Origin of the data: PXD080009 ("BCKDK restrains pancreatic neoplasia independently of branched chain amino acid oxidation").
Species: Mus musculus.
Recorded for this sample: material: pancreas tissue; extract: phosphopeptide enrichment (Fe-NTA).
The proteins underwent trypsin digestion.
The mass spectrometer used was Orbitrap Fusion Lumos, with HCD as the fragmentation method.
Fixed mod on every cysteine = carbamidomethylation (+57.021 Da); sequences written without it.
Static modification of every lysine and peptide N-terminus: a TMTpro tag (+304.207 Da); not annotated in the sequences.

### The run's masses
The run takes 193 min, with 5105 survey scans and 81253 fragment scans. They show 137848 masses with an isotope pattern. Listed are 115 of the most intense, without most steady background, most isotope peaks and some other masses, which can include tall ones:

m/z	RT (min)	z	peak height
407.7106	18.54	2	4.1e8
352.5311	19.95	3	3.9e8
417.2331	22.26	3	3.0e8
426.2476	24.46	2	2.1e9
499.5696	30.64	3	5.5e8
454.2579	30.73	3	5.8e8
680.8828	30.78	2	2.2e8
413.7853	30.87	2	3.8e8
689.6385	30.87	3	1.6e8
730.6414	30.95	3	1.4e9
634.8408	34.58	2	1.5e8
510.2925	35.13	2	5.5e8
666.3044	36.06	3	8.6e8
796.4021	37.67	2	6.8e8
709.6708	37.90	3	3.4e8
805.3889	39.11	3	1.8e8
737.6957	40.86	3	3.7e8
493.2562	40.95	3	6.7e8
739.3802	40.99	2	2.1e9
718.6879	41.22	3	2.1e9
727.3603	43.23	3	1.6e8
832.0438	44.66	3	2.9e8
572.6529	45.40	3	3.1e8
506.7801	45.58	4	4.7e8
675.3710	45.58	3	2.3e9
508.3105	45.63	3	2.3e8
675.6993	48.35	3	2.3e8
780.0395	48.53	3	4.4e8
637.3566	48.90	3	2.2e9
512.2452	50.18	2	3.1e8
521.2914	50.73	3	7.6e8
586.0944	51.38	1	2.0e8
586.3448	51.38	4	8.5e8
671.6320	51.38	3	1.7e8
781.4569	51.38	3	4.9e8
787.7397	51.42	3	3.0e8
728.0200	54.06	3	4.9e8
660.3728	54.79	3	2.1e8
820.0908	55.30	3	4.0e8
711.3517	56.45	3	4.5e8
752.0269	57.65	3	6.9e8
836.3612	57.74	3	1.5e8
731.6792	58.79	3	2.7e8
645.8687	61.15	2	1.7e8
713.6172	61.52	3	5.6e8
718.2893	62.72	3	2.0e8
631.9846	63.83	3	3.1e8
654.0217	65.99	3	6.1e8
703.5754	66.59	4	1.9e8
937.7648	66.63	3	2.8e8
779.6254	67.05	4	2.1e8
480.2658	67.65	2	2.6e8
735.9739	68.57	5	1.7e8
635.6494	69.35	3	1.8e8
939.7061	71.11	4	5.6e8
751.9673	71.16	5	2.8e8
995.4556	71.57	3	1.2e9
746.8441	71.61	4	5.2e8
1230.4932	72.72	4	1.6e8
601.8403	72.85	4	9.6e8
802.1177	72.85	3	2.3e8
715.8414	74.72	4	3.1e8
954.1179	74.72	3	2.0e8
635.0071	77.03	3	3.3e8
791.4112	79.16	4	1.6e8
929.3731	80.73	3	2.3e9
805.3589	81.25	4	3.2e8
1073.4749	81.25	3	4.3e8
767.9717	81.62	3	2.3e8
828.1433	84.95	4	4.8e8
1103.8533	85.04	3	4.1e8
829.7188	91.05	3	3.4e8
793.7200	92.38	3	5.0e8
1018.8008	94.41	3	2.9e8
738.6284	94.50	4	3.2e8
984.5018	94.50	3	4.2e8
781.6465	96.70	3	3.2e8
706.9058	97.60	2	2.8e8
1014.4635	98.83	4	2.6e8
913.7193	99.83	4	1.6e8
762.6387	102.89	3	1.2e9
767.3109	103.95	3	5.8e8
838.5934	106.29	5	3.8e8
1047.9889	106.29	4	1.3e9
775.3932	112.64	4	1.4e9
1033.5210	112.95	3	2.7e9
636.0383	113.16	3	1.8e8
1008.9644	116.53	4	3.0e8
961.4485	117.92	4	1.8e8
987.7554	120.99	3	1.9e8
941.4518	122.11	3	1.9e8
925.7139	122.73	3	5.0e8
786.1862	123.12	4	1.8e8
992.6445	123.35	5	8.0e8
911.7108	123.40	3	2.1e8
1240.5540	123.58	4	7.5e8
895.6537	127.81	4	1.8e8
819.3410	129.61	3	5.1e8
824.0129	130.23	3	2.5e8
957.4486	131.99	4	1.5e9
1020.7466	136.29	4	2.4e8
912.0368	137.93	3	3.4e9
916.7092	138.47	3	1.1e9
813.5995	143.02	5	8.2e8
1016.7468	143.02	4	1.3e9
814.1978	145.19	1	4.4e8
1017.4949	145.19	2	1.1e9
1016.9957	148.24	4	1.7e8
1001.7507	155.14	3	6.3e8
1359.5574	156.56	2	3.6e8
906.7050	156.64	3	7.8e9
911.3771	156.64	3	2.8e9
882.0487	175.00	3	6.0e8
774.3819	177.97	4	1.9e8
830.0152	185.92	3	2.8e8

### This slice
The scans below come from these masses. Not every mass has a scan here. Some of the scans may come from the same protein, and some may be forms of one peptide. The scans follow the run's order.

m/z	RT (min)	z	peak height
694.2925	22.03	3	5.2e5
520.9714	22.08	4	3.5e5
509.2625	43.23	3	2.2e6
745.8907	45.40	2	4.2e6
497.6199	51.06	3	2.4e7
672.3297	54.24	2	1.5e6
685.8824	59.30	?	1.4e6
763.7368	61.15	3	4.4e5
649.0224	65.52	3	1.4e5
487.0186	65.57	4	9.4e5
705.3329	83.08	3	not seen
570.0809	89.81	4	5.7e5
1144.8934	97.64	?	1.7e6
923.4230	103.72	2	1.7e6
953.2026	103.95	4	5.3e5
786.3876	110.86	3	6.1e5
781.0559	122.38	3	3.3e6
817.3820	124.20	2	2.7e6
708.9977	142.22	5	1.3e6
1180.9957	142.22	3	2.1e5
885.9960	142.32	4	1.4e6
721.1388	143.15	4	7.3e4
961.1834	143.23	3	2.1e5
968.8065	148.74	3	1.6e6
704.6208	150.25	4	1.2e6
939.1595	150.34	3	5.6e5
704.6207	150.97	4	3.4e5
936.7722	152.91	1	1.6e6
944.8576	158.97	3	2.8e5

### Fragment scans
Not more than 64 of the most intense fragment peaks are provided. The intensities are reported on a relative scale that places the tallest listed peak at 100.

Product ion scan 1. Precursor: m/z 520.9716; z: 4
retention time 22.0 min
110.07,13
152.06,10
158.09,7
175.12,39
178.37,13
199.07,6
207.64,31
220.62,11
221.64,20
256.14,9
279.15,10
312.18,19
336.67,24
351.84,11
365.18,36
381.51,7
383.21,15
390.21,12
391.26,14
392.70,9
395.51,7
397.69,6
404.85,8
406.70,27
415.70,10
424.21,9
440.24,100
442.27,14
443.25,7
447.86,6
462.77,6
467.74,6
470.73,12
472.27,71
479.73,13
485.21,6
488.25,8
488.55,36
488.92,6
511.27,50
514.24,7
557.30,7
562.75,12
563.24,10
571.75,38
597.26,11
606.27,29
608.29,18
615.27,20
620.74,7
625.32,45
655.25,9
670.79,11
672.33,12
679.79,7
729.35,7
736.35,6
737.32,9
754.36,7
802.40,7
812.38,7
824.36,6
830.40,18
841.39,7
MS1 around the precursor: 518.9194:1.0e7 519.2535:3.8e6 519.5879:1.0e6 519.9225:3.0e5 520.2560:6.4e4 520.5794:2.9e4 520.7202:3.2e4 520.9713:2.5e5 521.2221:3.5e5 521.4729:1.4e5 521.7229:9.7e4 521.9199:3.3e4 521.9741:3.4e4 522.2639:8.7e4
ID: HDDGTQS[Phospho]DSENAGAHR (prob. 0.98)
Protein: Centrosomal protein of 170 kDa (Cep170, Q6A065)
Marked peaks: 440.24 is y4; 511.27 is y5; 625.32 is y6; 175.12 is y1; 571.75 is b8-H3PO4 2+; 365.18 is b4 2+; 406.70 is b5-H2O 2+; 336.67 is b3 2+; 221.64 is b1 2+; 615.27 is b9-H3PO4 2+; 312.18 is y2; 608.29 is y6-NH3; 830.40 is b5; 383.21 is y3; 442.27 is b1; 110.07 is imm. H; 479.73 is b6 2+; 672.33 is b3; 470.73 is b6-H2O 2+; 220.62 is y4 2+; 279.15 is b2 2+; 415.70 is b5 2+; 256.14 is y5 2+; 655.25 is b9-H2O 2+; 557.30 is b2; 679.79 is b10-H3PO4 2+; 812.38 is b5-H2O; 620.74 is b8 2+; 158.09 is y1-NH3; 841.39 is y8; 754.36 is y7; 514.24 is b7-H3PO4 2+; 729.35 is b4; 802.40 is a5; 824.36 is y8-NH3; 736.35 is y7-H2O

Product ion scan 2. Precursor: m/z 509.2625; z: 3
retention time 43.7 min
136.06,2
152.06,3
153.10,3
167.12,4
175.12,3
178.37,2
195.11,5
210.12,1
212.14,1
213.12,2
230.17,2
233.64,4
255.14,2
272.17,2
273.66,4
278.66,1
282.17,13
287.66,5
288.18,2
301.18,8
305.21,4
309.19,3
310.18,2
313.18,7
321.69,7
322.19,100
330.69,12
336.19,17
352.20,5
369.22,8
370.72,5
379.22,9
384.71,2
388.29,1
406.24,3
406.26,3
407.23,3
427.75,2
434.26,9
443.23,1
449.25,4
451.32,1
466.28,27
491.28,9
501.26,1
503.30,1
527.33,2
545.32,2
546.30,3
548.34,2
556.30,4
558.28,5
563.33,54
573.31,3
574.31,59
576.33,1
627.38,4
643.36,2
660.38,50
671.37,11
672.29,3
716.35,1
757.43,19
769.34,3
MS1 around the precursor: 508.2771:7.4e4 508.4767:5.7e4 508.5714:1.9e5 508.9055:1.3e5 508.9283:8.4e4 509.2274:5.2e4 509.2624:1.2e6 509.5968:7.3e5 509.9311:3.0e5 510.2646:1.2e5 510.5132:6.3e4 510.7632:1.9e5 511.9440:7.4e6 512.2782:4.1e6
ID: EGT[Phospho]PPPPPPPR (prob. 0.99)
Protein: Nuclear receptor corepressor 2 (Ncor2, Q9WU42)
Marked peaks: 574.31 is b3-H3PO4; 563.33 is y5; 660.38 is y6; 466.28 is y4; 757.43 is y7; 282.17 is y5 2+; 330.69 is y6 2+; 671.37 is b4-H3PO4; 491.28 is b2; 434.26 is b1; 379.22 is y7 2+; 369.22 is y3; 195.11 is int PP; 352.20 is y3-NH3; 449.25 is y4-NH3; 167.12 is int PP-CO; 233.64 is y4 2+; 305.21 is cleaved tag; 175.12 is y1; 672.29 is b3; 546.30 is y5-NH3; 406.26 is a1; 769.34 is b4; 272.17 is y2; 255.14 is y2-NH3; 643.36 is y6-NH3; 427.75 is y8 2+

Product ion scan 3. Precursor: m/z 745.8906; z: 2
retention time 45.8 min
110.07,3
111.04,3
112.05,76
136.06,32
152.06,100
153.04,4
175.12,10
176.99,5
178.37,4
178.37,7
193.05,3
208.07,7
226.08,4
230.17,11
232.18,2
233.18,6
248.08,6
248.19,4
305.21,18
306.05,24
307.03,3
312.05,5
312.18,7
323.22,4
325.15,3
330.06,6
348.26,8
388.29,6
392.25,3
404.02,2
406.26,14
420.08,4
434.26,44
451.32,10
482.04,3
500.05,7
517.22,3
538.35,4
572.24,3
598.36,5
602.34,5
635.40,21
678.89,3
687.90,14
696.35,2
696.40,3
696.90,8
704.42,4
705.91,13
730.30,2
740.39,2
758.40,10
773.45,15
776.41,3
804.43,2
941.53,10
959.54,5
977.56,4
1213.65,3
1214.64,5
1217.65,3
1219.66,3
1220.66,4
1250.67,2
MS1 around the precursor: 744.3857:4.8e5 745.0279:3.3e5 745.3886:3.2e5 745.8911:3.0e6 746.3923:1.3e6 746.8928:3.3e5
ID: EPASS[Phospho]PSK (prob. 0.90); alternatively EPAS[Phospho]SPSK (prob. 0.10)
Too few site-determining ions to place the modification firmly.
Protein: Nuclear receptor corepressor 2 (Ncor2, Q9WU42)
Marked peaks for the first candidate: 434.26 is b1; 635.40 is y3; 305.21 is cleaved tag; 406.26 is a1; 451.32 is y1; 758.40 is b5-H3PO4; 696.90 is precursor-H3PO4 2+; 602.34 is b3; 959.54 is y7-H3PO4; 704.42 is y4-H3PO4; 538.35 is y2

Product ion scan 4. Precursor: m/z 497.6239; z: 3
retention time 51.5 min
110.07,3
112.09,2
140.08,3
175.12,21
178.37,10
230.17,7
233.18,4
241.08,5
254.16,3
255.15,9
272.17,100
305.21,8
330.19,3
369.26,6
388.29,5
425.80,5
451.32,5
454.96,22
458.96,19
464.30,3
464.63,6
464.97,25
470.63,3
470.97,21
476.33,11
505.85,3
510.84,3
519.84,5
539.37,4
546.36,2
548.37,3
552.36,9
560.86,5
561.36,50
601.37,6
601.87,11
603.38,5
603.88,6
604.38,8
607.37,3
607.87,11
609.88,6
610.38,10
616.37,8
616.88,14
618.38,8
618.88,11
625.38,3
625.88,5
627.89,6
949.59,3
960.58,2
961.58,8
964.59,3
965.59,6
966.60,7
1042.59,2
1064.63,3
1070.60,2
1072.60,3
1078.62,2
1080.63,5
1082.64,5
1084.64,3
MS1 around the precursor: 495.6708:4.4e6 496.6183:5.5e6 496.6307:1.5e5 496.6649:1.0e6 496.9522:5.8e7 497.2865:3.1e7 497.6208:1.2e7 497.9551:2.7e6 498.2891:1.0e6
ID: KLTST[Phospho]PR (prob. 0.95)
Protein: Nuclear receptor corepressor 2 (Ncor2, Q9WU42)
Marked peaks: 272.17 is y2; 561.36 is b5-H3PO4 2+; 464.97 is precursor-H3PO4 3+; 175.12 is y1; 476.33 is b3 2+; 255.15 is y2-NH3; 305.21 is cleaved tag; 369.26 is b1 2+; 519.84 is b4 2+; 425.80 is b2 2+; 254.16 is y2-H2O; 510.84 is b4-H2O 2+; 112.09 is imm. R-NH3

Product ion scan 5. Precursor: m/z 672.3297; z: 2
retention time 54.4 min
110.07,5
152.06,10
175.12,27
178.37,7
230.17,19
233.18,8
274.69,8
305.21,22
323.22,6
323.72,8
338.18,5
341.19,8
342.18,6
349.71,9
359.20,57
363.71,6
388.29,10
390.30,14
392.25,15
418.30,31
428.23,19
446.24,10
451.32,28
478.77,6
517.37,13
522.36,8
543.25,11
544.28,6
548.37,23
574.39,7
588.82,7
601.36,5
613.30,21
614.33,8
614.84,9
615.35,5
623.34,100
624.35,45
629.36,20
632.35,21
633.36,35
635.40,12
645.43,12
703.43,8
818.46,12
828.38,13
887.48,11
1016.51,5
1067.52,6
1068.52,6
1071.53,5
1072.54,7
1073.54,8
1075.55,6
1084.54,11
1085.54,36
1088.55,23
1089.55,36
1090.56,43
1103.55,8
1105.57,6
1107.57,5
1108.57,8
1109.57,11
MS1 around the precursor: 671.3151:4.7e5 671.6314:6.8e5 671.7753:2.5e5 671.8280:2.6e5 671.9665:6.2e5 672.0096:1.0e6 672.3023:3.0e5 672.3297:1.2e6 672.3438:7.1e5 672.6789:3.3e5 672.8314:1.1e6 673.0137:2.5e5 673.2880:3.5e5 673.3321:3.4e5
ID: IVGEDS[Phospho]PSR (prob. 0.99)
Protein: Nuclear receptor corepressor 2 (Ncor2, Q9WU42)
Marked peaks: 623.34 is precursor-H3PO4 2+; 359.20 is y3; 418.30 is b1; 175.12 is y1; 305.21 is cleaved tag; 428.23 is y4-H3PO4; 390.30 is a1; 517.37 is b2; 828.38 is y8-H3PO4; 818.46 is b5; 543.25 is y5-H3PO4; 887.48 is b6-H3PO4; 341.19 is y3-H2O; 703.43 is b4; 574.39 is b3; 342.18 is y3-NH3

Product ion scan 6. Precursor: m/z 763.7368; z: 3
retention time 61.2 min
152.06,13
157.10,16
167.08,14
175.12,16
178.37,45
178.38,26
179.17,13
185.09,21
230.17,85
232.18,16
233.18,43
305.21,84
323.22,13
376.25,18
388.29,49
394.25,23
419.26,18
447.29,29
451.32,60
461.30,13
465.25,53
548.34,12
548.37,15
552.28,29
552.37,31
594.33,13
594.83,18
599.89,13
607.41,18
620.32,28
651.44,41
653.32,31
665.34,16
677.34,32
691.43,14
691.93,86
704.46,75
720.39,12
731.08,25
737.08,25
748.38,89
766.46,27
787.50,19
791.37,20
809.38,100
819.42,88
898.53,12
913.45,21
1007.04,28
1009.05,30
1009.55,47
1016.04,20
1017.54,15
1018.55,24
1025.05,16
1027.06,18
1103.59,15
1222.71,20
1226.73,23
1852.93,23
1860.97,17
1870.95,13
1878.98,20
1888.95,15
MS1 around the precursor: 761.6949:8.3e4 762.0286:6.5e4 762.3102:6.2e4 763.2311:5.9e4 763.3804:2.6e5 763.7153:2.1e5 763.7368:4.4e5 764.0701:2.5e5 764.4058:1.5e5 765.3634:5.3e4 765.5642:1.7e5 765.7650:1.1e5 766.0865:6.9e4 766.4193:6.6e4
ID: CSTSS[Phospho]PSKDVTK (prob. 0.75); alternatively CSTS[Phospho]SPSKDVTK (prob. 0.25)
Too few site-determining ions to place the modification firmly.
Protein: Centrosomal protein of 170 kDa (Cep170, Q6A065)
Marked peaks for the first candidate: 809.38 is b5-H3PO4; 691.93 is y7 2+; 305.21 is cleaved tag; 451.32 is y1; 465.25 is b1; 651.44 is y3; 653.32 is b3; 552.37 is y2; 552.28 is b2; 766.46 is y4; 731.08 is precursor-H3PO4 3+; 599.89 is y5 2+

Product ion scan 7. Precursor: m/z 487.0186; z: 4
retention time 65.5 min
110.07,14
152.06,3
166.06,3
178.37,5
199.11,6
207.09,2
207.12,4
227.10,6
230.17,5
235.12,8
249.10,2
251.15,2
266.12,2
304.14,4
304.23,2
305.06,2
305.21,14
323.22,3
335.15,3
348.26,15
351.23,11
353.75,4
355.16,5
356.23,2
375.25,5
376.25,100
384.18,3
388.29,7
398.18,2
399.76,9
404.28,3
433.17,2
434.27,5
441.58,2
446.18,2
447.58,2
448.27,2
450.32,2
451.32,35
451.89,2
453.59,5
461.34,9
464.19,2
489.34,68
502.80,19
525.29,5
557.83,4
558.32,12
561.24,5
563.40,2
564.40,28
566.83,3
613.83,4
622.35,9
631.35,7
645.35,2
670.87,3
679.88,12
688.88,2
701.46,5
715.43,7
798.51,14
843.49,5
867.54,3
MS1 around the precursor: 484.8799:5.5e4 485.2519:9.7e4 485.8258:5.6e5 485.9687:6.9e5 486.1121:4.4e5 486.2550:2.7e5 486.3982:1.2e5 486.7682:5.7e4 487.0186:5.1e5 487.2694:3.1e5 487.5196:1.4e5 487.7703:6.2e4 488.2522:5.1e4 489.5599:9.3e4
ID: AIPEQHS[Phospho]PHLK (prob. 0.99)
Protein: Nuclear receptor corepressor 2 (Ncor2, Q9WU42)
Marked peaks: 376.25 is b1; 489.34 is b2; 451.32 is y1; 564.40 is y2; 502.80 is y6-H3PO4 2+; 348.26 is a1; 798.51 is y4; 305.21 is cleaved tag; 110.07 is imm. H; 679.88 is y9-H3PO4 2+; 351.23 is y3 2+; 399.76 is y4 2+; 461.34 is a2; 235.12 is int PH; 715.43 is b4; 631.35 is y8-H3PO4 2+; 199.11 is int PE-CO; 227.10 is int PE; 525.29 is b7-H3PO4 2+; 843.49 is b5; 434.27 is y5-H3PO4 2+; 701.46 is y3; 355.16 is int PEQ; 207.12 is int PH-CO; 566.83 is y7-H3PO4 2+; 867.54 is y5-H3PO4; 305.06 is int HS[Phospho]; 251.15 is int HL; 266.12 is int QH

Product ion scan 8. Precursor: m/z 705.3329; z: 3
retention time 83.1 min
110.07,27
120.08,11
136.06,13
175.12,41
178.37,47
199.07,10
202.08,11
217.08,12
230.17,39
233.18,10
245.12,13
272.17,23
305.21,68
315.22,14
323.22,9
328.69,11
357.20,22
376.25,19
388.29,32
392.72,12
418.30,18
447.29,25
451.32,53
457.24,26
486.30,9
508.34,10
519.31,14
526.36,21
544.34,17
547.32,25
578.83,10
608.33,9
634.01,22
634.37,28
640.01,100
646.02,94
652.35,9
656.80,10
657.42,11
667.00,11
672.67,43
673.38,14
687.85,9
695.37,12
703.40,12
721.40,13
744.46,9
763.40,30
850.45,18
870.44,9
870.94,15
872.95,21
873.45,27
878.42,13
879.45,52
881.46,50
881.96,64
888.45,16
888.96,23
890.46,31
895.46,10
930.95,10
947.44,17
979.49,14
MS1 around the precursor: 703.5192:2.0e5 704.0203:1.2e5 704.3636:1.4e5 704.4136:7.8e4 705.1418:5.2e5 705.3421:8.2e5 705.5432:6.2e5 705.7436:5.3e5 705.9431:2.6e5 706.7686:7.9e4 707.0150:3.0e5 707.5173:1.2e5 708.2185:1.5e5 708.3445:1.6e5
ID: LGS[Phospho]LSARS[Phospho]DSEATISR (prob. 0.98)
Protein: Centrosomal protein of 170 kDa (Cep170, Q6A065)
Marked peaks: 305.21 is cleaved tag; 672.67 is precursor-H3PO4 3+; 175.12 is y1; 763.40 is y7; 547.32 is y5; 418.30 is b1; 947.44 is y9-H3PO4; 544.34 is b3-H3PO4; 878.42 is y8; 245.12 is y2-NH3; 657.42 is b4-H3PO4; 895.46 is b6-H2O; 486.30 is b7-H3PO4 2+; 687.85 is y13-H3PO4 2+; 744.46 is b5-H3PO4

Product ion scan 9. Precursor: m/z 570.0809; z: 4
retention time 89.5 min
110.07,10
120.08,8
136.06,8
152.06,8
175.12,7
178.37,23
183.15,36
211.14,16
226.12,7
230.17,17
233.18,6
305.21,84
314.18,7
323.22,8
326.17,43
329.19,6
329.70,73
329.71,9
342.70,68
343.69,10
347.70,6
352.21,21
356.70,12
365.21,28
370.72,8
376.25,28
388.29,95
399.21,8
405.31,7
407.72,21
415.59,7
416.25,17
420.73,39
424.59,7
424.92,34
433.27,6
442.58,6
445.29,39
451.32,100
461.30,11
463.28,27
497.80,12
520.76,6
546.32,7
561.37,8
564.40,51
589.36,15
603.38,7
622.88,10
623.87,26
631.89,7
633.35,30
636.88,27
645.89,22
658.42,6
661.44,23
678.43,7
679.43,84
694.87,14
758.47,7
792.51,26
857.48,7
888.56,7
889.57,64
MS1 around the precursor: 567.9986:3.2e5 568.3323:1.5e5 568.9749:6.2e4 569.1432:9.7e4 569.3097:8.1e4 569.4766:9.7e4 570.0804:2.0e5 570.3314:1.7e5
ID: ASTS[Phospho]PQKPLDLK (prob. 0.80); alternatively AST[Phospho]SPQKPLDLK (prob. 0.15)
Too few site-determining ions to place the modification firmly.
Protein: Nuclear receptor corepressor 2 (Ncor2, Q9WU42)
Marked peaks for the first candidate: 451.32 is y1; 679.43 is y3; 305.21 is cleaved tag; 889.57 is y5; 564.40 is y2; 326.17 is int PLD; 445.29 is y5 2+; 633.35 is b4-H3PO4; 376.25 is b1; 463.28 is b2; 792.51 is y4; 661.44 is y6 2+; 645.89 is b7-H3PO4 2+; 694.87 is b7 2+; 758.47 is int KPLD; 546.32 is b3-H2O; 658.42 is int PQK

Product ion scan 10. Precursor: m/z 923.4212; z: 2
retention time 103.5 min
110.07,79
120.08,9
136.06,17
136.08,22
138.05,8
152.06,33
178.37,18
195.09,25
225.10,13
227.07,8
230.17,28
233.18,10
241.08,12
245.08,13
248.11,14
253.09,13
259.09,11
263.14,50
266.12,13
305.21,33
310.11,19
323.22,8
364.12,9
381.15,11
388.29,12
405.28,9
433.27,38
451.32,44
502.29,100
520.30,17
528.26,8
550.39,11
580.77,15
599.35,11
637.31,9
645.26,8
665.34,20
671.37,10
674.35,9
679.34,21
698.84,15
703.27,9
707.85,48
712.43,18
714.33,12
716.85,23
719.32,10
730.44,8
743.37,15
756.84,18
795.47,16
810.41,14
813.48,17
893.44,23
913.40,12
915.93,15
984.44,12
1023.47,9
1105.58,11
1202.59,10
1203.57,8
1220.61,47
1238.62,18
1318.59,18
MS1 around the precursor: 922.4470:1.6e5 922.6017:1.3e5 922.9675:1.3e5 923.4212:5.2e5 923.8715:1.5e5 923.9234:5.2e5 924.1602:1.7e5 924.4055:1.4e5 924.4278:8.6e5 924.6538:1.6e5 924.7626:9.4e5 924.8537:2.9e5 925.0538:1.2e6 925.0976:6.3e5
ID: QS[Phospho]PLTYEDHGAPF (prob. 0.90); alternatively QSPLT[Phospho]YEDHGAPF (prob. 0.10)
Too few site-determining ions to place the modification firmly.
Protein: Nuclear receptor corepressor 2 (Ncor2, Q9WU42)
Marked peaks for the first candidate: 502.29 is b2-H3PO4; 110.07 is imm. H; 263.14 is y2; 707.85 is b10-H3PO4 2+; 1220.61 is b8-H3PO4; 433.27 is b1; 305.21 is cleaved tag; 195.09 is int HG; 893.44 is b5-H2O; 136.08 is imm. Y; 679.34 is b9-H3PO4 2+; 310.11 is int DHG; 1318.59 is b8; 712.43 is b4-H3PO4; 756.84 is b10 2+; 813.48 is b5-H3PO4; 743.37 is b11-H3PO4 2+; 810.41 is b4; 225.10 is int DH-CO; 253.09 is int DH; 266.12 is int HGA; 245.08 is int ED; 1105.58 is b7-H3PO4; 599.35 is b3-H3PO4; 381.15 is int DHGA; 719.32 is b9-H2O 2+; 120.08 is imm. F; 405.28 is a1; 1203.57 is b7; 227.07 is int ED-H2O; 528.26 is y5

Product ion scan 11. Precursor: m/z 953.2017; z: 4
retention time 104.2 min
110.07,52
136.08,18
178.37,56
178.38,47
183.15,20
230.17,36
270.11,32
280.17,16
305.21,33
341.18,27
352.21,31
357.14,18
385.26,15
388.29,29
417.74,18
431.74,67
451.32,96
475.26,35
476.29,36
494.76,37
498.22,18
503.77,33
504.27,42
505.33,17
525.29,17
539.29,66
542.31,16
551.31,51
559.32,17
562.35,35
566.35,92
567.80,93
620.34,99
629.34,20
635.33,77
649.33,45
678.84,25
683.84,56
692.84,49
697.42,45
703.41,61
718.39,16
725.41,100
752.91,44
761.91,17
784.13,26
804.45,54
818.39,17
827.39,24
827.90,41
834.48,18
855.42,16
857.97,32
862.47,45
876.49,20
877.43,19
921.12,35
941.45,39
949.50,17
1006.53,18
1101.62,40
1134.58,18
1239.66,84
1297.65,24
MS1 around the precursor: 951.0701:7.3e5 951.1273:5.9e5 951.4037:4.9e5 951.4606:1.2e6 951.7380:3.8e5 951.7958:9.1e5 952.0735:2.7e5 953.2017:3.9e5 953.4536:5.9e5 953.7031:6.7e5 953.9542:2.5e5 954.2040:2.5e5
ID: SLGYHSGAGYSPDGVEPIS[Phospho]PVSS[Phospho]PSLTHDK (prob. 0.80); alternatively SLGYHSGAGYSPDGVEPIS[Phospho]PVS[Phospho]SPSLTHDK (prob. 0.15)
Too few site-determining ions to place the modification firmly.
Protein: Nuclear receptor corepressor 2 (Ncor2, Q9WU42)
Marked peaks for the first candidate: 725.41 is b4; 451.32 is y1; 567.80 is b9 2+; 566.35 is y2; 431.74 is b5 2+; 539.29 is b8 2+; 703.41 is y3; 683.84 is b11-H2O 2+; 804.45 is y4; 110.07 is imm. H; 551.31 is y7 2+; 692.84 is b11 2+; 862.47 is b5; 697.42 is a4; 649.33 is b10 2+; 827.90 is b14 2+ 13C; 1101.62 is y7; 941.45 is b16 2+; 494.76 is b7-H2O 2+; 475.26 is b6 2+; 562.35 is b3; 503.77 is b7 2+; 305.21 is cleaved tag; 270.11 is int PDG; 352.21 is y3 2+; 1297.65 is b10; 827.39 is b14 2+; 629.34 is y9-H3PO4 2+; 1006.53 is b7; 136.08 is imm. Y; 357.14 is int SPDG; 498.22 is int PDGVE; 1134.58 is b9; 834.48 is a5; 949.50 is b6; 818.39 is b14-H2O 2+; 505.33 is b2; 542.31 is y7-H2O 2+

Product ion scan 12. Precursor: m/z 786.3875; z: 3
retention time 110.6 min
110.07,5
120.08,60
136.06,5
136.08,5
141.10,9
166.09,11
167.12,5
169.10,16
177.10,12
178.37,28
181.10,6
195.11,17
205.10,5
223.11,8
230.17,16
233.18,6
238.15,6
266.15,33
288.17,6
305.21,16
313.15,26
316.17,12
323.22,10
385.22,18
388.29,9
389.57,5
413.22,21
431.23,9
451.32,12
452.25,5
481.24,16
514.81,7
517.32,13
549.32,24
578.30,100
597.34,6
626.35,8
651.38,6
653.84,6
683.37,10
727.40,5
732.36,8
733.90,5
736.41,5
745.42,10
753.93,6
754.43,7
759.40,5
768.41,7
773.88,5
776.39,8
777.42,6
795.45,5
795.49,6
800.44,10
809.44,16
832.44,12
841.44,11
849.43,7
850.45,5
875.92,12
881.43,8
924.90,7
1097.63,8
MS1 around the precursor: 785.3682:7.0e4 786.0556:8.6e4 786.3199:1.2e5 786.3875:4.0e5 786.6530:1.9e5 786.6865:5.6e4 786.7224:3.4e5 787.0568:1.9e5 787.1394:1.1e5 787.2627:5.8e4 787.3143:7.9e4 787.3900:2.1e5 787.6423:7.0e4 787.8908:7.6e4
ID: M[Oxidation]GSKS[Phospho]PGNTSQPPAFF (prob. 0.99)
Protein: Nuclear receptor corepressor 2 (Ncor2, Q9WU42)
Marked peaks: 578.30 is y5; 120.08 is imm. F; 266.15 is int PPA; 313.15 is y2; 549.32 is b5-H3PO4 2+; 413.22 is int PPAF; 195.11 is int PP; 169.10 is int PA; 481.24 is y4; 305.21 is cleaved tag; 316.17 is int PAF; 832.44 is y13-H3PO4 2+; 841.44 is b11-H3PO4 2+; 166.09 is y1; 683.37 is b8-H3PO4 2+; 141.10 is int PA-CO; 881.43 is y13 2+; 626.35 is b7-H3PO4 2+; 732.36 is b8 2+; 1097.63 is b5-H3PO4; 514.81 is b4 2+; 777.42 is b10-H3PO4 2+; 733.90 is b9-H3PO4 2+; 167.12 is int PP-CO; 452.25 is b1; 773.88 is b9-H2O 2+

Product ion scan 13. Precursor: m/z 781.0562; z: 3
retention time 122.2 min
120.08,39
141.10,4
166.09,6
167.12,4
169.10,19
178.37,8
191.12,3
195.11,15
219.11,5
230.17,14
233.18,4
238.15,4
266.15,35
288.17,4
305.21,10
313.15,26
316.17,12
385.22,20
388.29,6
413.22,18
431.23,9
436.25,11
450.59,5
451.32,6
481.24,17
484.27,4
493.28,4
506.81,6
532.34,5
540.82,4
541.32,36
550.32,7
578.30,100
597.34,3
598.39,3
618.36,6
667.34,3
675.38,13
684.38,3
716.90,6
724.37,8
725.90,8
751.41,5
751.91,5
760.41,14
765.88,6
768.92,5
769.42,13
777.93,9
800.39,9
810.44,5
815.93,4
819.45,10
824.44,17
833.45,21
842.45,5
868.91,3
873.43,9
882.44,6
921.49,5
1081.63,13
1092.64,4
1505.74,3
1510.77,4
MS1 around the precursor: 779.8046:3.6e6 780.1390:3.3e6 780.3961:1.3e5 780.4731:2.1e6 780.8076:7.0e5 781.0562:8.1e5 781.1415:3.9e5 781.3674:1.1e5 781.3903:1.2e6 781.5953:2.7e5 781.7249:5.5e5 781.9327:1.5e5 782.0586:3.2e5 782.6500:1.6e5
Compared with scan 12, the neutral mass is about 15.99 Da lighter. Shared peaks include scan 12's y1, y2, y4 and y5. Shifted by that mass, divided by the ion's charge: that scan's b1 to 436.25, b4 2+ to 506.81, b8 2+ to 724.37.
ID: MGSKS[Phospho]PGNTSQPPAFF (prob. 0.98)
Protein: Nuclear receptor corepressor 2 (Ncor2, Q9WU42)
Marked peaks: 578.30 is y5; 120.08 is imm. F; 541.32 is b5-H3PO4 2+; 266.15 is int PPA; 313.15 is y2; 833.45 is b11-H3PO4 2+; 169.10 is int PA; 413.22 is int PPAF; 481.24 is y4; 195.11 is int PP; 1081.63 is b5-H3PO4; 675.38 is b8-H3PO4 2+; 769.42 is b10-H3PO4 2+; 316.17 is int PAF; 436.25 is b1; 305.21 is cleaved tag; 873.43 is b11-H2O 2+; 724.37 is b8 2+; 725.90 is b9-H3PO4 2+; 506.81 is b4 2+; 618.36 is b7-H3PO4 2+; 882.44 is b11 2+; 166.09 is y1; 765.88 is b9-H2O 2+; 219.11 is int AF; 493.28 is b2; 167.12 is int PP-CO; 141.10 is int PA-CO; 667.34 is b7 2+; 191.12 is int AF-CO

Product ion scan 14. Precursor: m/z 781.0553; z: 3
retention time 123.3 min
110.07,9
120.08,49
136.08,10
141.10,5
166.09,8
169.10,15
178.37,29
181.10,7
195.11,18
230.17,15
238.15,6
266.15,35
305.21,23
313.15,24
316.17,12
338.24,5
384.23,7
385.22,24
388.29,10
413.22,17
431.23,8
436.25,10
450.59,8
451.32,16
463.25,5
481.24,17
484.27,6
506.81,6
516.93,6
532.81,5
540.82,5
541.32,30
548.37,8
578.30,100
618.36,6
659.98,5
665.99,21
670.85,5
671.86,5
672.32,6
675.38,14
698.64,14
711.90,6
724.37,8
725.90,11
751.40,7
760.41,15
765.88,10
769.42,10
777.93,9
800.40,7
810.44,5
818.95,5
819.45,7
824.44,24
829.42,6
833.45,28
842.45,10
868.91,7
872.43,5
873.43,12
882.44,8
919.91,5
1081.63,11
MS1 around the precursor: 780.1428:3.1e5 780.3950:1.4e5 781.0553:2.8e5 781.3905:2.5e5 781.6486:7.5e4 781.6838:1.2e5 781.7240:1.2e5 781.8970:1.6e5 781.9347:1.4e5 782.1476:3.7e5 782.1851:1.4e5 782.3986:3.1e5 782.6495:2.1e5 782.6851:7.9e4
The same precursor as scan 13. Shared peaks include that scan's b1, b4 2+, b8 2+, b11 2+, y1, y2, y4 and y5.
ID: MGSKS[Phospho]PGNTSQPPAFF (prob. 0.98)
Protein: Nuclear receptor corepressor 2 (Ncor2, Q9WU42)
Marked peaks: 578.30 is y5; 120.08 is imm. F; 266.15 is int PPA; 541.32 is b5-H3PO4 2+; 833.45 is b11-H3PO4 2+; 313.15 is y2; 305.21 is cleaved tag; 195.11 is int PP; 413.22 is int PPAF; 481.24 is y4; 169.10 is int PA; 675.38 is b8-H3PO4 2+; 316.17 is int PAF; 873.43 is b11-H2O 2+; 1081.63 is b5-H3PO4; 725.90 is b9-H3PO4 2+; 765.88 is b9-H2O 2+; 436.25 is b1; 769.42 is b10-H3PO4 2+; 724.37 is b8 2+; 882.44 is b11 2+; 166.09 is y1; 618.36 is b7-H3PO4 2+; 506.81 is b4 2+; 141.10 is int PA-CO

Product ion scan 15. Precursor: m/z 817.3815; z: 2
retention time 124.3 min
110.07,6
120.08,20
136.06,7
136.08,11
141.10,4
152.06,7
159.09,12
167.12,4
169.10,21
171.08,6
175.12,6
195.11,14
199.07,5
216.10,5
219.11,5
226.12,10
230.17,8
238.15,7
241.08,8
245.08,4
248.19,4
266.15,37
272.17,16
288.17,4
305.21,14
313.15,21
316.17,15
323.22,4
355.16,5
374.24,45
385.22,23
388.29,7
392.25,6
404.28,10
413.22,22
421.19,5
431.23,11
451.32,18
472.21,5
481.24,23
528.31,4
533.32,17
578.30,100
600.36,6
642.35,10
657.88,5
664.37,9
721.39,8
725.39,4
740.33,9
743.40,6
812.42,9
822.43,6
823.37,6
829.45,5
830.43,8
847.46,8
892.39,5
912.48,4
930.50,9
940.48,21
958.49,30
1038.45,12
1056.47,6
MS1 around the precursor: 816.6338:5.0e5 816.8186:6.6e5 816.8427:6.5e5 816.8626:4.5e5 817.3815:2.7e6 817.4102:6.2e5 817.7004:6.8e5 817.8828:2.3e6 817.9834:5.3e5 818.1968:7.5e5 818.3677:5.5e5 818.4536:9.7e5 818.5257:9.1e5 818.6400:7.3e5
Relative to scan 14, this peptide measures about 707.40 Da lighter. Shared peaks include scan 14's y2, y4 and y5.
ID: S[Phospho]PGNTSQPPAFF (prob. 0.99)
Protein: Nuclear receptor corepressor 2 (Ncor2, Q9WU42)
Marked peaks: 578.30 is y5; 266.15 is int PPA; 958.49 is b7-H3PO4; 481.24 is y4; 413.22 is int PPAF; 313.15 is y2; 120.08 is imm. F; 316.17 is int PAF; 305.21 is cleaved tag; 1038.45 is b7-H2O; 642.35 is b4-H3PO4; 740.33 is b4; 830.43 is b6-H3PO4; 743.40 is b5-H3PO4; 1056.47 is b7; 823.37 is b5-H2O; 472.21 is b1; 528.31 is b3-H3PO4

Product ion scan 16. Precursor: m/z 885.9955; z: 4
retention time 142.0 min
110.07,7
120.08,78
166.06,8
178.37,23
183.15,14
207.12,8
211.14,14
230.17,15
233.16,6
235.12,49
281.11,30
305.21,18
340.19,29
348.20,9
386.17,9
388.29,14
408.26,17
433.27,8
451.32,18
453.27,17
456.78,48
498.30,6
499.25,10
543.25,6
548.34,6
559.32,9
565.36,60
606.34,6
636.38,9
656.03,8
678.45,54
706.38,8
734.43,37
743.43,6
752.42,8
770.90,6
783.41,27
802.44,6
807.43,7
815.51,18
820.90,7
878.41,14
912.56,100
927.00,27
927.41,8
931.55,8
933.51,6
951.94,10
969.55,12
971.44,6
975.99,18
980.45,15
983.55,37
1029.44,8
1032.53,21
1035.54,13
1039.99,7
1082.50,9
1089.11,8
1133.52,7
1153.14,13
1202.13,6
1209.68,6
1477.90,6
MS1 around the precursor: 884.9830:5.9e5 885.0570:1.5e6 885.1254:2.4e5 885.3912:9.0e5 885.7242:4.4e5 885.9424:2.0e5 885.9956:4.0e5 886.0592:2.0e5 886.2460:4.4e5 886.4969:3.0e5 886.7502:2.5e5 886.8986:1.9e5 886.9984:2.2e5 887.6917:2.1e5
ID: QGS[Phospho]FTIDKPSSNIPIELIPHINK (prob. 0.90); alternatively QGSFT[Phospho]IDKPSSNIPIELIPHINK (prob. 0.05)
Too few site-determining ions to place the modification firmly.
Protein: Centrosomal protein of 170 kDa (Cep170, Q6A065)
Marked peaks for the first candidate: 912.56 is y5; 120.08 is imm. F; 565.36 is y2; 678.45 is y3; 235.12 is int PH; 456.78 is y5 2+; 983.55 is b13-H3PO4 2+; 734.43 is b8-H3PO4 2+; 340.19 is int PIE; 783.41 is b8 2+; 927.00 is b12-H3PO4 2+; 1032.53 is b13 2+; 975.99 is b12 2+; 815.51 is y4; 451.32 is y1; 305.21 is cleaved tag; 453.27 is int IPIE; 408.26 is y4 2+; 211.14 is int IP; 183.15 is int IP-CO; 1035.54 is b7-H3PO4; 1153.14 is b16-H3PO4 2+; 499.25 is int PSSNI; 348.20 is int IPH; 559.32 is b3-H3PO4; 386.17 is int PSSN; 433.27 is b1; 706.38 is b4-H3PO4; 207.12 is int PH-CO; 110.07 is imm. H; 1133.52 is b7; 807.43 is b5-H3PO4; 548.34 is y2-NH3; 1202.13 is b16 2+; 1209.68 is b17-H3PO4 2+; 1477.90 is y10

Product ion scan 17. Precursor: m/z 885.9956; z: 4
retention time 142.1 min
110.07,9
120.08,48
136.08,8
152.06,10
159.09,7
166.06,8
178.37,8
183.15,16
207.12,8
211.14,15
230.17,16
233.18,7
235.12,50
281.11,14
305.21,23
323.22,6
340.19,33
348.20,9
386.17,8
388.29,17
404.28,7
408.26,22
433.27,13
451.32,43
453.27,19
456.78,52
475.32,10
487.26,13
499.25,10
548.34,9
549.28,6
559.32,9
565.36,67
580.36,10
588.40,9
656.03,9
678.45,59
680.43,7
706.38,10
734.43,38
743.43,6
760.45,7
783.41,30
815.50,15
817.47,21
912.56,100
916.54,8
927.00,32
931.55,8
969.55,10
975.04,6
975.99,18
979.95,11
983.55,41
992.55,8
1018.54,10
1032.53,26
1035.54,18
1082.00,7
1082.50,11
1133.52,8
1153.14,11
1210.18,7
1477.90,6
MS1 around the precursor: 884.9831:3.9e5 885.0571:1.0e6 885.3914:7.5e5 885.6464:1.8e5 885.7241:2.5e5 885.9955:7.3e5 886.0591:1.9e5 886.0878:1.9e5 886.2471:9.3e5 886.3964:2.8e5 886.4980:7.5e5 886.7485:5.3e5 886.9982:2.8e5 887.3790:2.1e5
The same precursor as scan 16 and at about the same time. Recurring here: scan 16's y1, y2, y3, y4, y4 2+, y5, y5 2+ and y10.
ID: QGS[Phospho]FTIDKPSSNIPIELIPHINK (prob. 0.90); alternatively QGSFT[Phospho]IDKPSSNIPIELIPHINK (prob. 0.05)
Too few site-determining ions to place the modification firmly.
Protein: Centrosomal protein of 170 kDa (Cep170, Q6A065)
Marked peaks for the first candidate: 912.56 is y5; 565.36 is y2; 678.45 is y3; 456.78 is y5 2+; 235.12 is int PH; 120.08 is imm. F; 451.32 is y1; 983.55 is b13-H3PO4 2+; 734.43 is b8-H3PO4 2+; 340.19 is int PIE; 927.00 is b12-H3PO4 2+; 783.41 is b8 2+; 1032.53 is b13 2+; 305.21 is cleaved tag; 408.26 is y4 2+; 453.27 is int IPIE; 1035.54 is b7-H3PO4; 975.99 is b12 2+; 183.15 is int IP-CO; 815.50 is y4; 211.14 is int IP; 433.27 is b1; 1153.14 is b16-H3PO4 2+; 499.25 is int PSSNI; 706.38 is b4-H3PO4; 548.34 is y2-NH3; 348.20 is int IPH; 110.07 is imm. H; 559.32 is b3-H3PO4; 1133.52 is b7; 207.12 is int PH-CO; 386.17 is int PSSN; 1477.90 is y10

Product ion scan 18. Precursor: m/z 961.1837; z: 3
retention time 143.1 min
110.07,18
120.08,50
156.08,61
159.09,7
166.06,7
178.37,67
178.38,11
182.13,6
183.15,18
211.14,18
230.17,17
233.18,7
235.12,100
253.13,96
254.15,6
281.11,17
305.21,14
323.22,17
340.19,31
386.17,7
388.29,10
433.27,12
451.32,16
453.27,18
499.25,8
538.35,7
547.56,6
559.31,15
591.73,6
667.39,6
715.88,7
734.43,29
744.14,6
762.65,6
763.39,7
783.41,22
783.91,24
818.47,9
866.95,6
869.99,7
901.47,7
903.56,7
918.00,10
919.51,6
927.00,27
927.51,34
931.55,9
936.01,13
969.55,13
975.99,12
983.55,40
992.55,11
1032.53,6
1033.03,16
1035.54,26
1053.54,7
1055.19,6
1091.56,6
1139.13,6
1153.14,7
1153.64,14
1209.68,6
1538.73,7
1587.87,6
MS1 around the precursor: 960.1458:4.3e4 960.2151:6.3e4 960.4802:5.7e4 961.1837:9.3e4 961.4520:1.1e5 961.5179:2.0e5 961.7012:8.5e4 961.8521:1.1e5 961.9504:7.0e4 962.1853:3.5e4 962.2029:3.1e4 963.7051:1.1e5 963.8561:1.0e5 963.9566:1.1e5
Compared with scan 16, the neutral mass is about 659.42 Da lighter. Recurring here: scan 16's b1, b8 2+, b12 2+ and b13 2+. Moved by the same mass: scan 16's y4 to 156.08 (y1 here), y5 to 253.13 (y2 here), y10 to 818.47 (y7 here).
ID: QGS[Phospho]FTIDKPSSNIPIELIPH (prob. 0.95)
Protein: Centrosomal protein of 170 kDa (Cep170, Q6A065)
Marked peaks: 235.12 is y2-H2O; 253.13 is y2; 156.08 is y1; 120.08 is imm. F; 983.55 is b13-H3PO4 2+; 927.51 is b12-H3PO4 2+ 13C; 340.19 is int PIE; 734.43 is b8-H3PO4 2+; 927.00 is b12-H3PO4 2+; 1035.54 is b7-H3PO4; 783.91 is b8 2+ 13C; 783.41 is b8 2+; 211.14 is int IP; 453.27 is int IPIE; 110.07 is imm. H; 183.15 is int IP-CO; 559.31 is b3-H3PO4; 1153.64 is b16-H3PO4 2+ 13C; 305.21 is cleaved tag; 433.27 is b1; 975.99 is b12 2+; 818.47 is y7; 931.55 is y8; 499.25 is int PSSNI; 869.99 is b11-H3PO4 2+; 386.17 is int PSSN; 1153.14 is b16-H3PO4 2+; 1209.68 is b17-H3PO4 2+; 1032.53 is b13 2+

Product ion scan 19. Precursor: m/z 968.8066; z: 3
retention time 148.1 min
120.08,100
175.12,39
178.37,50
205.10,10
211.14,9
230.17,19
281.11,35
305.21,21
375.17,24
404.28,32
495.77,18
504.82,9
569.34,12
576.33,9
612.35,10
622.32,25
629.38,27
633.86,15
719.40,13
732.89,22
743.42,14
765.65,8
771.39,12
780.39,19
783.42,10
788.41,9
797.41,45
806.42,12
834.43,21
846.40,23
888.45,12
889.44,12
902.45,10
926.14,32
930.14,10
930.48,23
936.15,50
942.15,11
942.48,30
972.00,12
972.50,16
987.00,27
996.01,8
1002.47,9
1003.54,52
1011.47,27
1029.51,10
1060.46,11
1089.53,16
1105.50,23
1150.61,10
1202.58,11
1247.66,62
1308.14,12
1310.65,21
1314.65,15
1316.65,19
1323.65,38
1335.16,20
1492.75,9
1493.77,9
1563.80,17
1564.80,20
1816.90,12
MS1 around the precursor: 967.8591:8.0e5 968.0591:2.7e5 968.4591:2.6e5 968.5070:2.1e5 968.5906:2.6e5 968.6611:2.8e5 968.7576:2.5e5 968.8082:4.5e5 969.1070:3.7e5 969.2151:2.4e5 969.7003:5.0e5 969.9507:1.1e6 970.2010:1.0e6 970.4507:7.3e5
ID: VWEDRPSS[Phospho]AGSTPFPYNPLIMR (prob. 0.70); alternatively VWEDRPS[Phospho]SAGSTPFPYNPLIMR (prob. 0.25)
Too few site-determining ions to place the modification firmly.
Protein: Nuclear receptor corepressor 2 (Ncor2, Q9WU42)
Marked peaks for the first candidate: 120.08 is imm. F; 1247.66 is y10; 1003.54 is y8; 936.15 is precursor-H3PO4 3+; 175.12 is y1; 404.28 is b1; 629.38 is y5; 987.00 is y18-H3PO4 2+; 622.32 is b8-H3PO4 2+; 375.17 is int PYN; 834.43 is b4; 305.21 is cleaved tag; 1564.80 is y14 13C; 780.39 is b12-H3PO4 2+; 495.77 is b5 2+; 1563.80 is y14; 1089.53 is b17-H3PO4 2+; 743.42 is y6; 719.40 is b3; 1816.90 is y17-H3PO4; 612.35 is y5-NH3; 1150.61 is y9; 902.45 is b14-H3PO4 2+; 211.14 is int PL; 1493.77 is y13 13C; 1492.75 is y13

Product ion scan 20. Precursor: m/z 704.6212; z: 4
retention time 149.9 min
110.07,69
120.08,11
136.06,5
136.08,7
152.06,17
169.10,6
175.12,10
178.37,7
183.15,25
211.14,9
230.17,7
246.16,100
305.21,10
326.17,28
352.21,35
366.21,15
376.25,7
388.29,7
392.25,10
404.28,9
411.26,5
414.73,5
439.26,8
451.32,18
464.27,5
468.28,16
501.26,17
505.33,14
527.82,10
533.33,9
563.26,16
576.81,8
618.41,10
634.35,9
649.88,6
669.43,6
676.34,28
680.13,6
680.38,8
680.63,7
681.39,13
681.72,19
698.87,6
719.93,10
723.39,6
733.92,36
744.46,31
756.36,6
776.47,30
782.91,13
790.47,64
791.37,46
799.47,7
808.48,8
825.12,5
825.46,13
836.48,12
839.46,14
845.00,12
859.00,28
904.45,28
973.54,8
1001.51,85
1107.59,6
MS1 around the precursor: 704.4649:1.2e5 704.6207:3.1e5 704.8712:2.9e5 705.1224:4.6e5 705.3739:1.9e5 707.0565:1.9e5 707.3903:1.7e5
ID: SIIGS[Phospho]PGRPFPALHPLDIMADAR (prob. 0.99)
Protein: Nuclear receptor corepressor 2 (Ncor2, Q9WU42)
Marked peaks: 246.16 is y2; 1001.51 is y9; 110.07 is imm. H; 790.47 is b13-H3PO4 2+; 791.37 is y7; 733.92 is b12-H3PO4 2+; 744.46 is b5-H3PO4; 676.34 is y6; 859.00 is b14-H3PO4 2+; 326.17 is int PLD; 904.45 is y8; 183.15 is int PL-CO; 501.26 is y9 2+; 563.26 is y5; 505.33 is b2; 839.46 is b13 2+; 782.91 is b12 2+; 120.08 is imm. F; 305.21 is cleaved tag; 392.25 is b1; 175.12 is y1; 527.82 is b8-H3PO4 2+; 618.41 is b3; 211.14 is int PL; 439.26 is int PLDI; 576.81 is b8 2+; 680.38 is precursor-H3PO4 4+ 13C; 680.63 is precursor-H3PO4 4+ 13C2; 649.88 is b10-H3PO4 2+; 680.13 is precursor-H3PO4 4+; 698.87 is b10 2+; 169.10 is int PA

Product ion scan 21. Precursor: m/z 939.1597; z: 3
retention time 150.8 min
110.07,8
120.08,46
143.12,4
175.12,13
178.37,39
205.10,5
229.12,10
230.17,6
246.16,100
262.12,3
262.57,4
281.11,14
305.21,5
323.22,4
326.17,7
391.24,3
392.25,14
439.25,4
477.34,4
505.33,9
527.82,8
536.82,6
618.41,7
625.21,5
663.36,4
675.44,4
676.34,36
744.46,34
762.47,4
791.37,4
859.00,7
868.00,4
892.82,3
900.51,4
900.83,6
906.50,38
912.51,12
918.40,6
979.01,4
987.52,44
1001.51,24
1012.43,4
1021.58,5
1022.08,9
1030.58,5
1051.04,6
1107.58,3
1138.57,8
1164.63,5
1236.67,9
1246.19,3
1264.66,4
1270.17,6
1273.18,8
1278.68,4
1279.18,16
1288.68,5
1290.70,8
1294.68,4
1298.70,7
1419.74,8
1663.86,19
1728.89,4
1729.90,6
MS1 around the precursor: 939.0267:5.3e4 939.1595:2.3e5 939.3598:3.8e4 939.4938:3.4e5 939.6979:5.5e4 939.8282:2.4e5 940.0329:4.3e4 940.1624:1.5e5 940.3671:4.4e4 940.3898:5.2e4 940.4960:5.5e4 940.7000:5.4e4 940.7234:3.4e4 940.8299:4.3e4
The same neutral mass as scan 20, at another charge. Shared peaks include that scan's b1, b2, b3, y1, y2, y6, y7 and y9.
ID: SIIGS[Phospho]PGRPFPALHPLDIMADAR (prob. 0.99)
Protein: Nuclear receptor corepressor 2 (Ncor2, Q9WU42)
Marked peaks: 246.16 is y2; 120.08 is imm. F; 987.52 is y18 2+; 906.50 is precursor-H3PO4 3+; 676.34 is y6; 744.46 is b5-H3PO4; 1001.51 is y9; 1663.86 is y15; 392.25 is b1; 175.12 is y1; 229.12 is int LD; 505.33 is b2; 1022.08 is b17-H3PO4 2+ 13C; 1236.67 is b21-H3PO4 2+; 527.82 is b8-H3PO4 2+; 1138.57 is y10; 1419.74 is y13; 110.07 is imm. H; 618.41 is b3; 859.00 is b14-H3PO4 2+; 326.17 is int PLD; 1021.58 is b17-H3PO4 2+; 305.21 is cleaved tag; 675.44 is b4; 791.37 is y7; 979.01 is y18-NH3 2+; 663.36 is int PFPALH; 439.25 is int PLDI; 477.34 is a2

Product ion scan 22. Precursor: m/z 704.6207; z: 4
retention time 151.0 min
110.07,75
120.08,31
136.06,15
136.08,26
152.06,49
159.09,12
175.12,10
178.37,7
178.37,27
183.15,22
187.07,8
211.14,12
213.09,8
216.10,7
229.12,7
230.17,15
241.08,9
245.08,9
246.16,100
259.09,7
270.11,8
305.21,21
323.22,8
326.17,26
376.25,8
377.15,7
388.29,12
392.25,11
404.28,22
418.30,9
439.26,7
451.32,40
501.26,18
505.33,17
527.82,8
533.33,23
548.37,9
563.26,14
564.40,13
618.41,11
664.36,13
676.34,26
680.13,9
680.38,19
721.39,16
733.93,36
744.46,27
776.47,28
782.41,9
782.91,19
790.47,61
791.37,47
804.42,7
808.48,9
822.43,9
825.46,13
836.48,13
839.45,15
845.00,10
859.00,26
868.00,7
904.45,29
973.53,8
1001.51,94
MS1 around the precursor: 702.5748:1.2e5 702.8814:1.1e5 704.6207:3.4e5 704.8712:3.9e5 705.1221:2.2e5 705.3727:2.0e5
The same precursor as scan 20. The peaks in common include that scan's y1, y2, y5, y6, y7, y8, y9 and y9 2+.
ID: SIIGS[Phospho]PGRPFPALHPLDIMADAR (prob. 0.99)
Protein: Nuclear receptor corepressor 2 (Ncor2, Q9WU42)
Marked peaks: 246.16 is y2; 1001.51 is y9; 110.07 is imm. H; 790.47 is b13-H3PO4 2+; 791.37 is y7; 733.93 is b12-H3PO4 2+; 120.08 is imm. F; 904.45 is y8; 744.46 is b5-H3PO4; 326.17 is int PLD; 859.00 is b14-H3PO4 2+; 676.34 is y6; 183.15 is int PL-CO; 305.21 is cleaved tag; 782.91 is b12 2+; 680.38 is precursor-H3PO4 4+ 13C; 501.26 is y9 2+; 505.33 is b2; 839.45 is b13 2+; 563.26 is y5; 211.14 is int PL; 618.41 is b3; 392.25 is b1; 175.12 is y1; 680.13 is precursor-H3PO4 4+; 527.82 is b8-H3PO4 2+; 187.07 is int AD; 229.12 is int LD; 439.26 is int PLDI

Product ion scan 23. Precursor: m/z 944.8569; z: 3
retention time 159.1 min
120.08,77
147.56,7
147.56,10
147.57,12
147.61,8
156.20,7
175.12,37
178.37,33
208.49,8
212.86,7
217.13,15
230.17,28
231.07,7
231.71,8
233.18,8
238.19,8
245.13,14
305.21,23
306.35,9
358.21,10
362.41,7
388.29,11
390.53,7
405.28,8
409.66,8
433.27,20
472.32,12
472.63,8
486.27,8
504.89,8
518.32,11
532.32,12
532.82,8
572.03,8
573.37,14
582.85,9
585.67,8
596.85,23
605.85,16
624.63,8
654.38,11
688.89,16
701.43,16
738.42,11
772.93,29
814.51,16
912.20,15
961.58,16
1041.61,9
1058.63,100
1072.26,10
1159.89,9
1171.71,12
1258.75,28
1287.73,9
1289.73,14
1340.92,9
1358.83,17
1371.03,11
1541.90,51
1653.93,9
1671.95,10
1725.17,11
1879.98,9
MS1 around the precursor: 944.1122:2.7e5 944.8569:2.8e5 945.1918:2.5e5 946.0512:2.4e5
ID: QKS[Phospho]EEPSVSLPFLQTALLR as its M+1 isotope (prob. 0.95)
Protein: Centrosomal protein of 170 kDa (Cep170, Q6A065)
Marked peaks: 1058.63 is y9; 120.08 is imm. F; 1541.90 is y14; 175.12 is y1; 1258.75 is y11; 305.21 is cleaved tag; 596.85 is b5-H3PO4 2+; 433.27 is b1; 701.43 is y6; 814.51 is y7; 688.89 is b7-H3PO4 2+; 961.58 is y8; 217.13 is int PF-CO; 245.13 is int PF; 573.37 is y5; 1289.73 is b6-H3PO4; 532.32 is b4-H3PO4 2+; 1171.71 is y10; 472.32 is y4; 738.42 is b8-H3PO4 2+; 358.21 is int LPF; 1041.61 is y9-NH3; 405.28 is a1; 486.27 is int PFLQ

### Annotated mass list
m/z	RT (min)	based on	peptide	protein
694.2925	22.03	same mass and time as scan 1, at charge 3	HDDGTQS[Phospho]DSENAGAHR	Cep170
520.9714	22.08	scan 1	HDDGTQS[Phospho]DSENAGAHR	Cep170
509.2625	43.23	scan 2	EGT[Phospho]PPPPPPPR	Ncor2
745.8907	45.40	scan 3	EPASS[Phospho]PSK (site uncertain)	Ncor2
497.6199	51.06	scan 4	KLTST[Phospho]PR	Ncor2
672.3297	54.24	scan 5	IVGEDS[Phospho]PSR	Ncor2
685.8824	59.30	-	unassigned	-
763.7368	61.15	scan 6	CSTSS[Phospho]PSKDVTK (site uncertain)	Cep170
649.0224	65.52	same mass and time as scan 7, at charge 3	AIPEQHS[Phospho]PHLK	Ncor2
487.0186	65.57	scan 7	AIPEQHS[Phospho]PHLK	Ncor2
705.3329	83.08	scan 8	LGS[Phospho]LSARS[Phospho]DSEATISR	Cep170
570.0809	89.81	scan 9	ASTS[Phospho]PQKPLDLK (site uncertain)	Ncor2
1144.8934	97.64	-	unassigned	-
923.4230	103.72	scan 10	QS[Phospho]PLTYEDHGAPF (site uncertain)	Ncor2
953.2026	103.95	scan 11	SLGYHSGAGYSPDGVEPIS[Phospho]PVSS[Phospho]PSLTHDK (site uncertain)	Ncor2
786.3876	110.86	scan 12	M[Oxidation]GSKS[Phospho]PGNTSQPPAFF	Ncor2
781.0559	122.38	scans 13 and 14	MGSKS[Phospho]PGNTSQPPAFF	Ncor2
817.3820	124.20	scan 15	S[Phospho]PGNTSQPPAFF	Ncor2
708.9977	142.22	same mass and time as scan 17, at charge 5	QGS[Phospho]FTIDKPSSNIPIELIPHINK (site uncertain)	Cep170
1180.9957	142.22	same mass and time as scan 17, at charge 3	QGS[Phospho]FTIDKPSSNIPIELIPHINK (site uncertain)	Cep170
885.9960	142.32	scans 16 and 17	QGS[Phospho]FTIDKPSSNIPIELIPHINK (site uncertain)	Cep170
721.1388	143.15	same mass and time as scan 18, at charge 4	QGS[Phospho]FTIDKPSSNIPIELIPH	Cep170
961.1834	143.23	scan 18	QGS[Phospho]FTIDKPSSNIPIELIPH	Cep170
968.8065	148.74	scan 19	VWEDRPSS[Phospho]AGSTPFPYNPLIMR (site uncertain)	Ncor2
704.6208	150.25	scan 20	SIIGS[Phospho]PGRPFPALHPLDIMADAR	Ncor2
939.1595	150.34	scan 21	SIIGS[Phospho]PGRPFPALHPLDIMADAR	Ncor2
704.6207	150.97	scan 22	SIIGS[Phospho]PGRPFPALHPLDIMADAR	Ncor2
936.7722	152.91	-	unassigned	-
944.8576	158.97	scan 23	QKS[Phospho]EEPSVSLPFLQTALLR as its M+1 isotope	Cep170

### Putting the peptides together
- Scans 1, 6, 8, 16, 17, 18 and 23: 6 peptides of Centrosomal protein of 170 kDa (Cep170, Q6A065). These scans cover residues 372-387, 441-459, 827-849, 959-970 and 1148-1163 of its 1588 residues.
- Scans 2, 3, 4, 5, 7, 9, 10, 11, 12, 13, 14, 15, 19, 20, 21 and 22: 12 peptides of Nuclear receptor corepressor 2 (Ncor2, Q9WU42). These scans cover residues 952-963, 1215-1223, 1303-1313, 1348-1358, 1445-1467, 1508-1520, 1554-1560, 1925-1932, 1994-2023, 2211-2226 and 2404-2425 of its 2472 residues.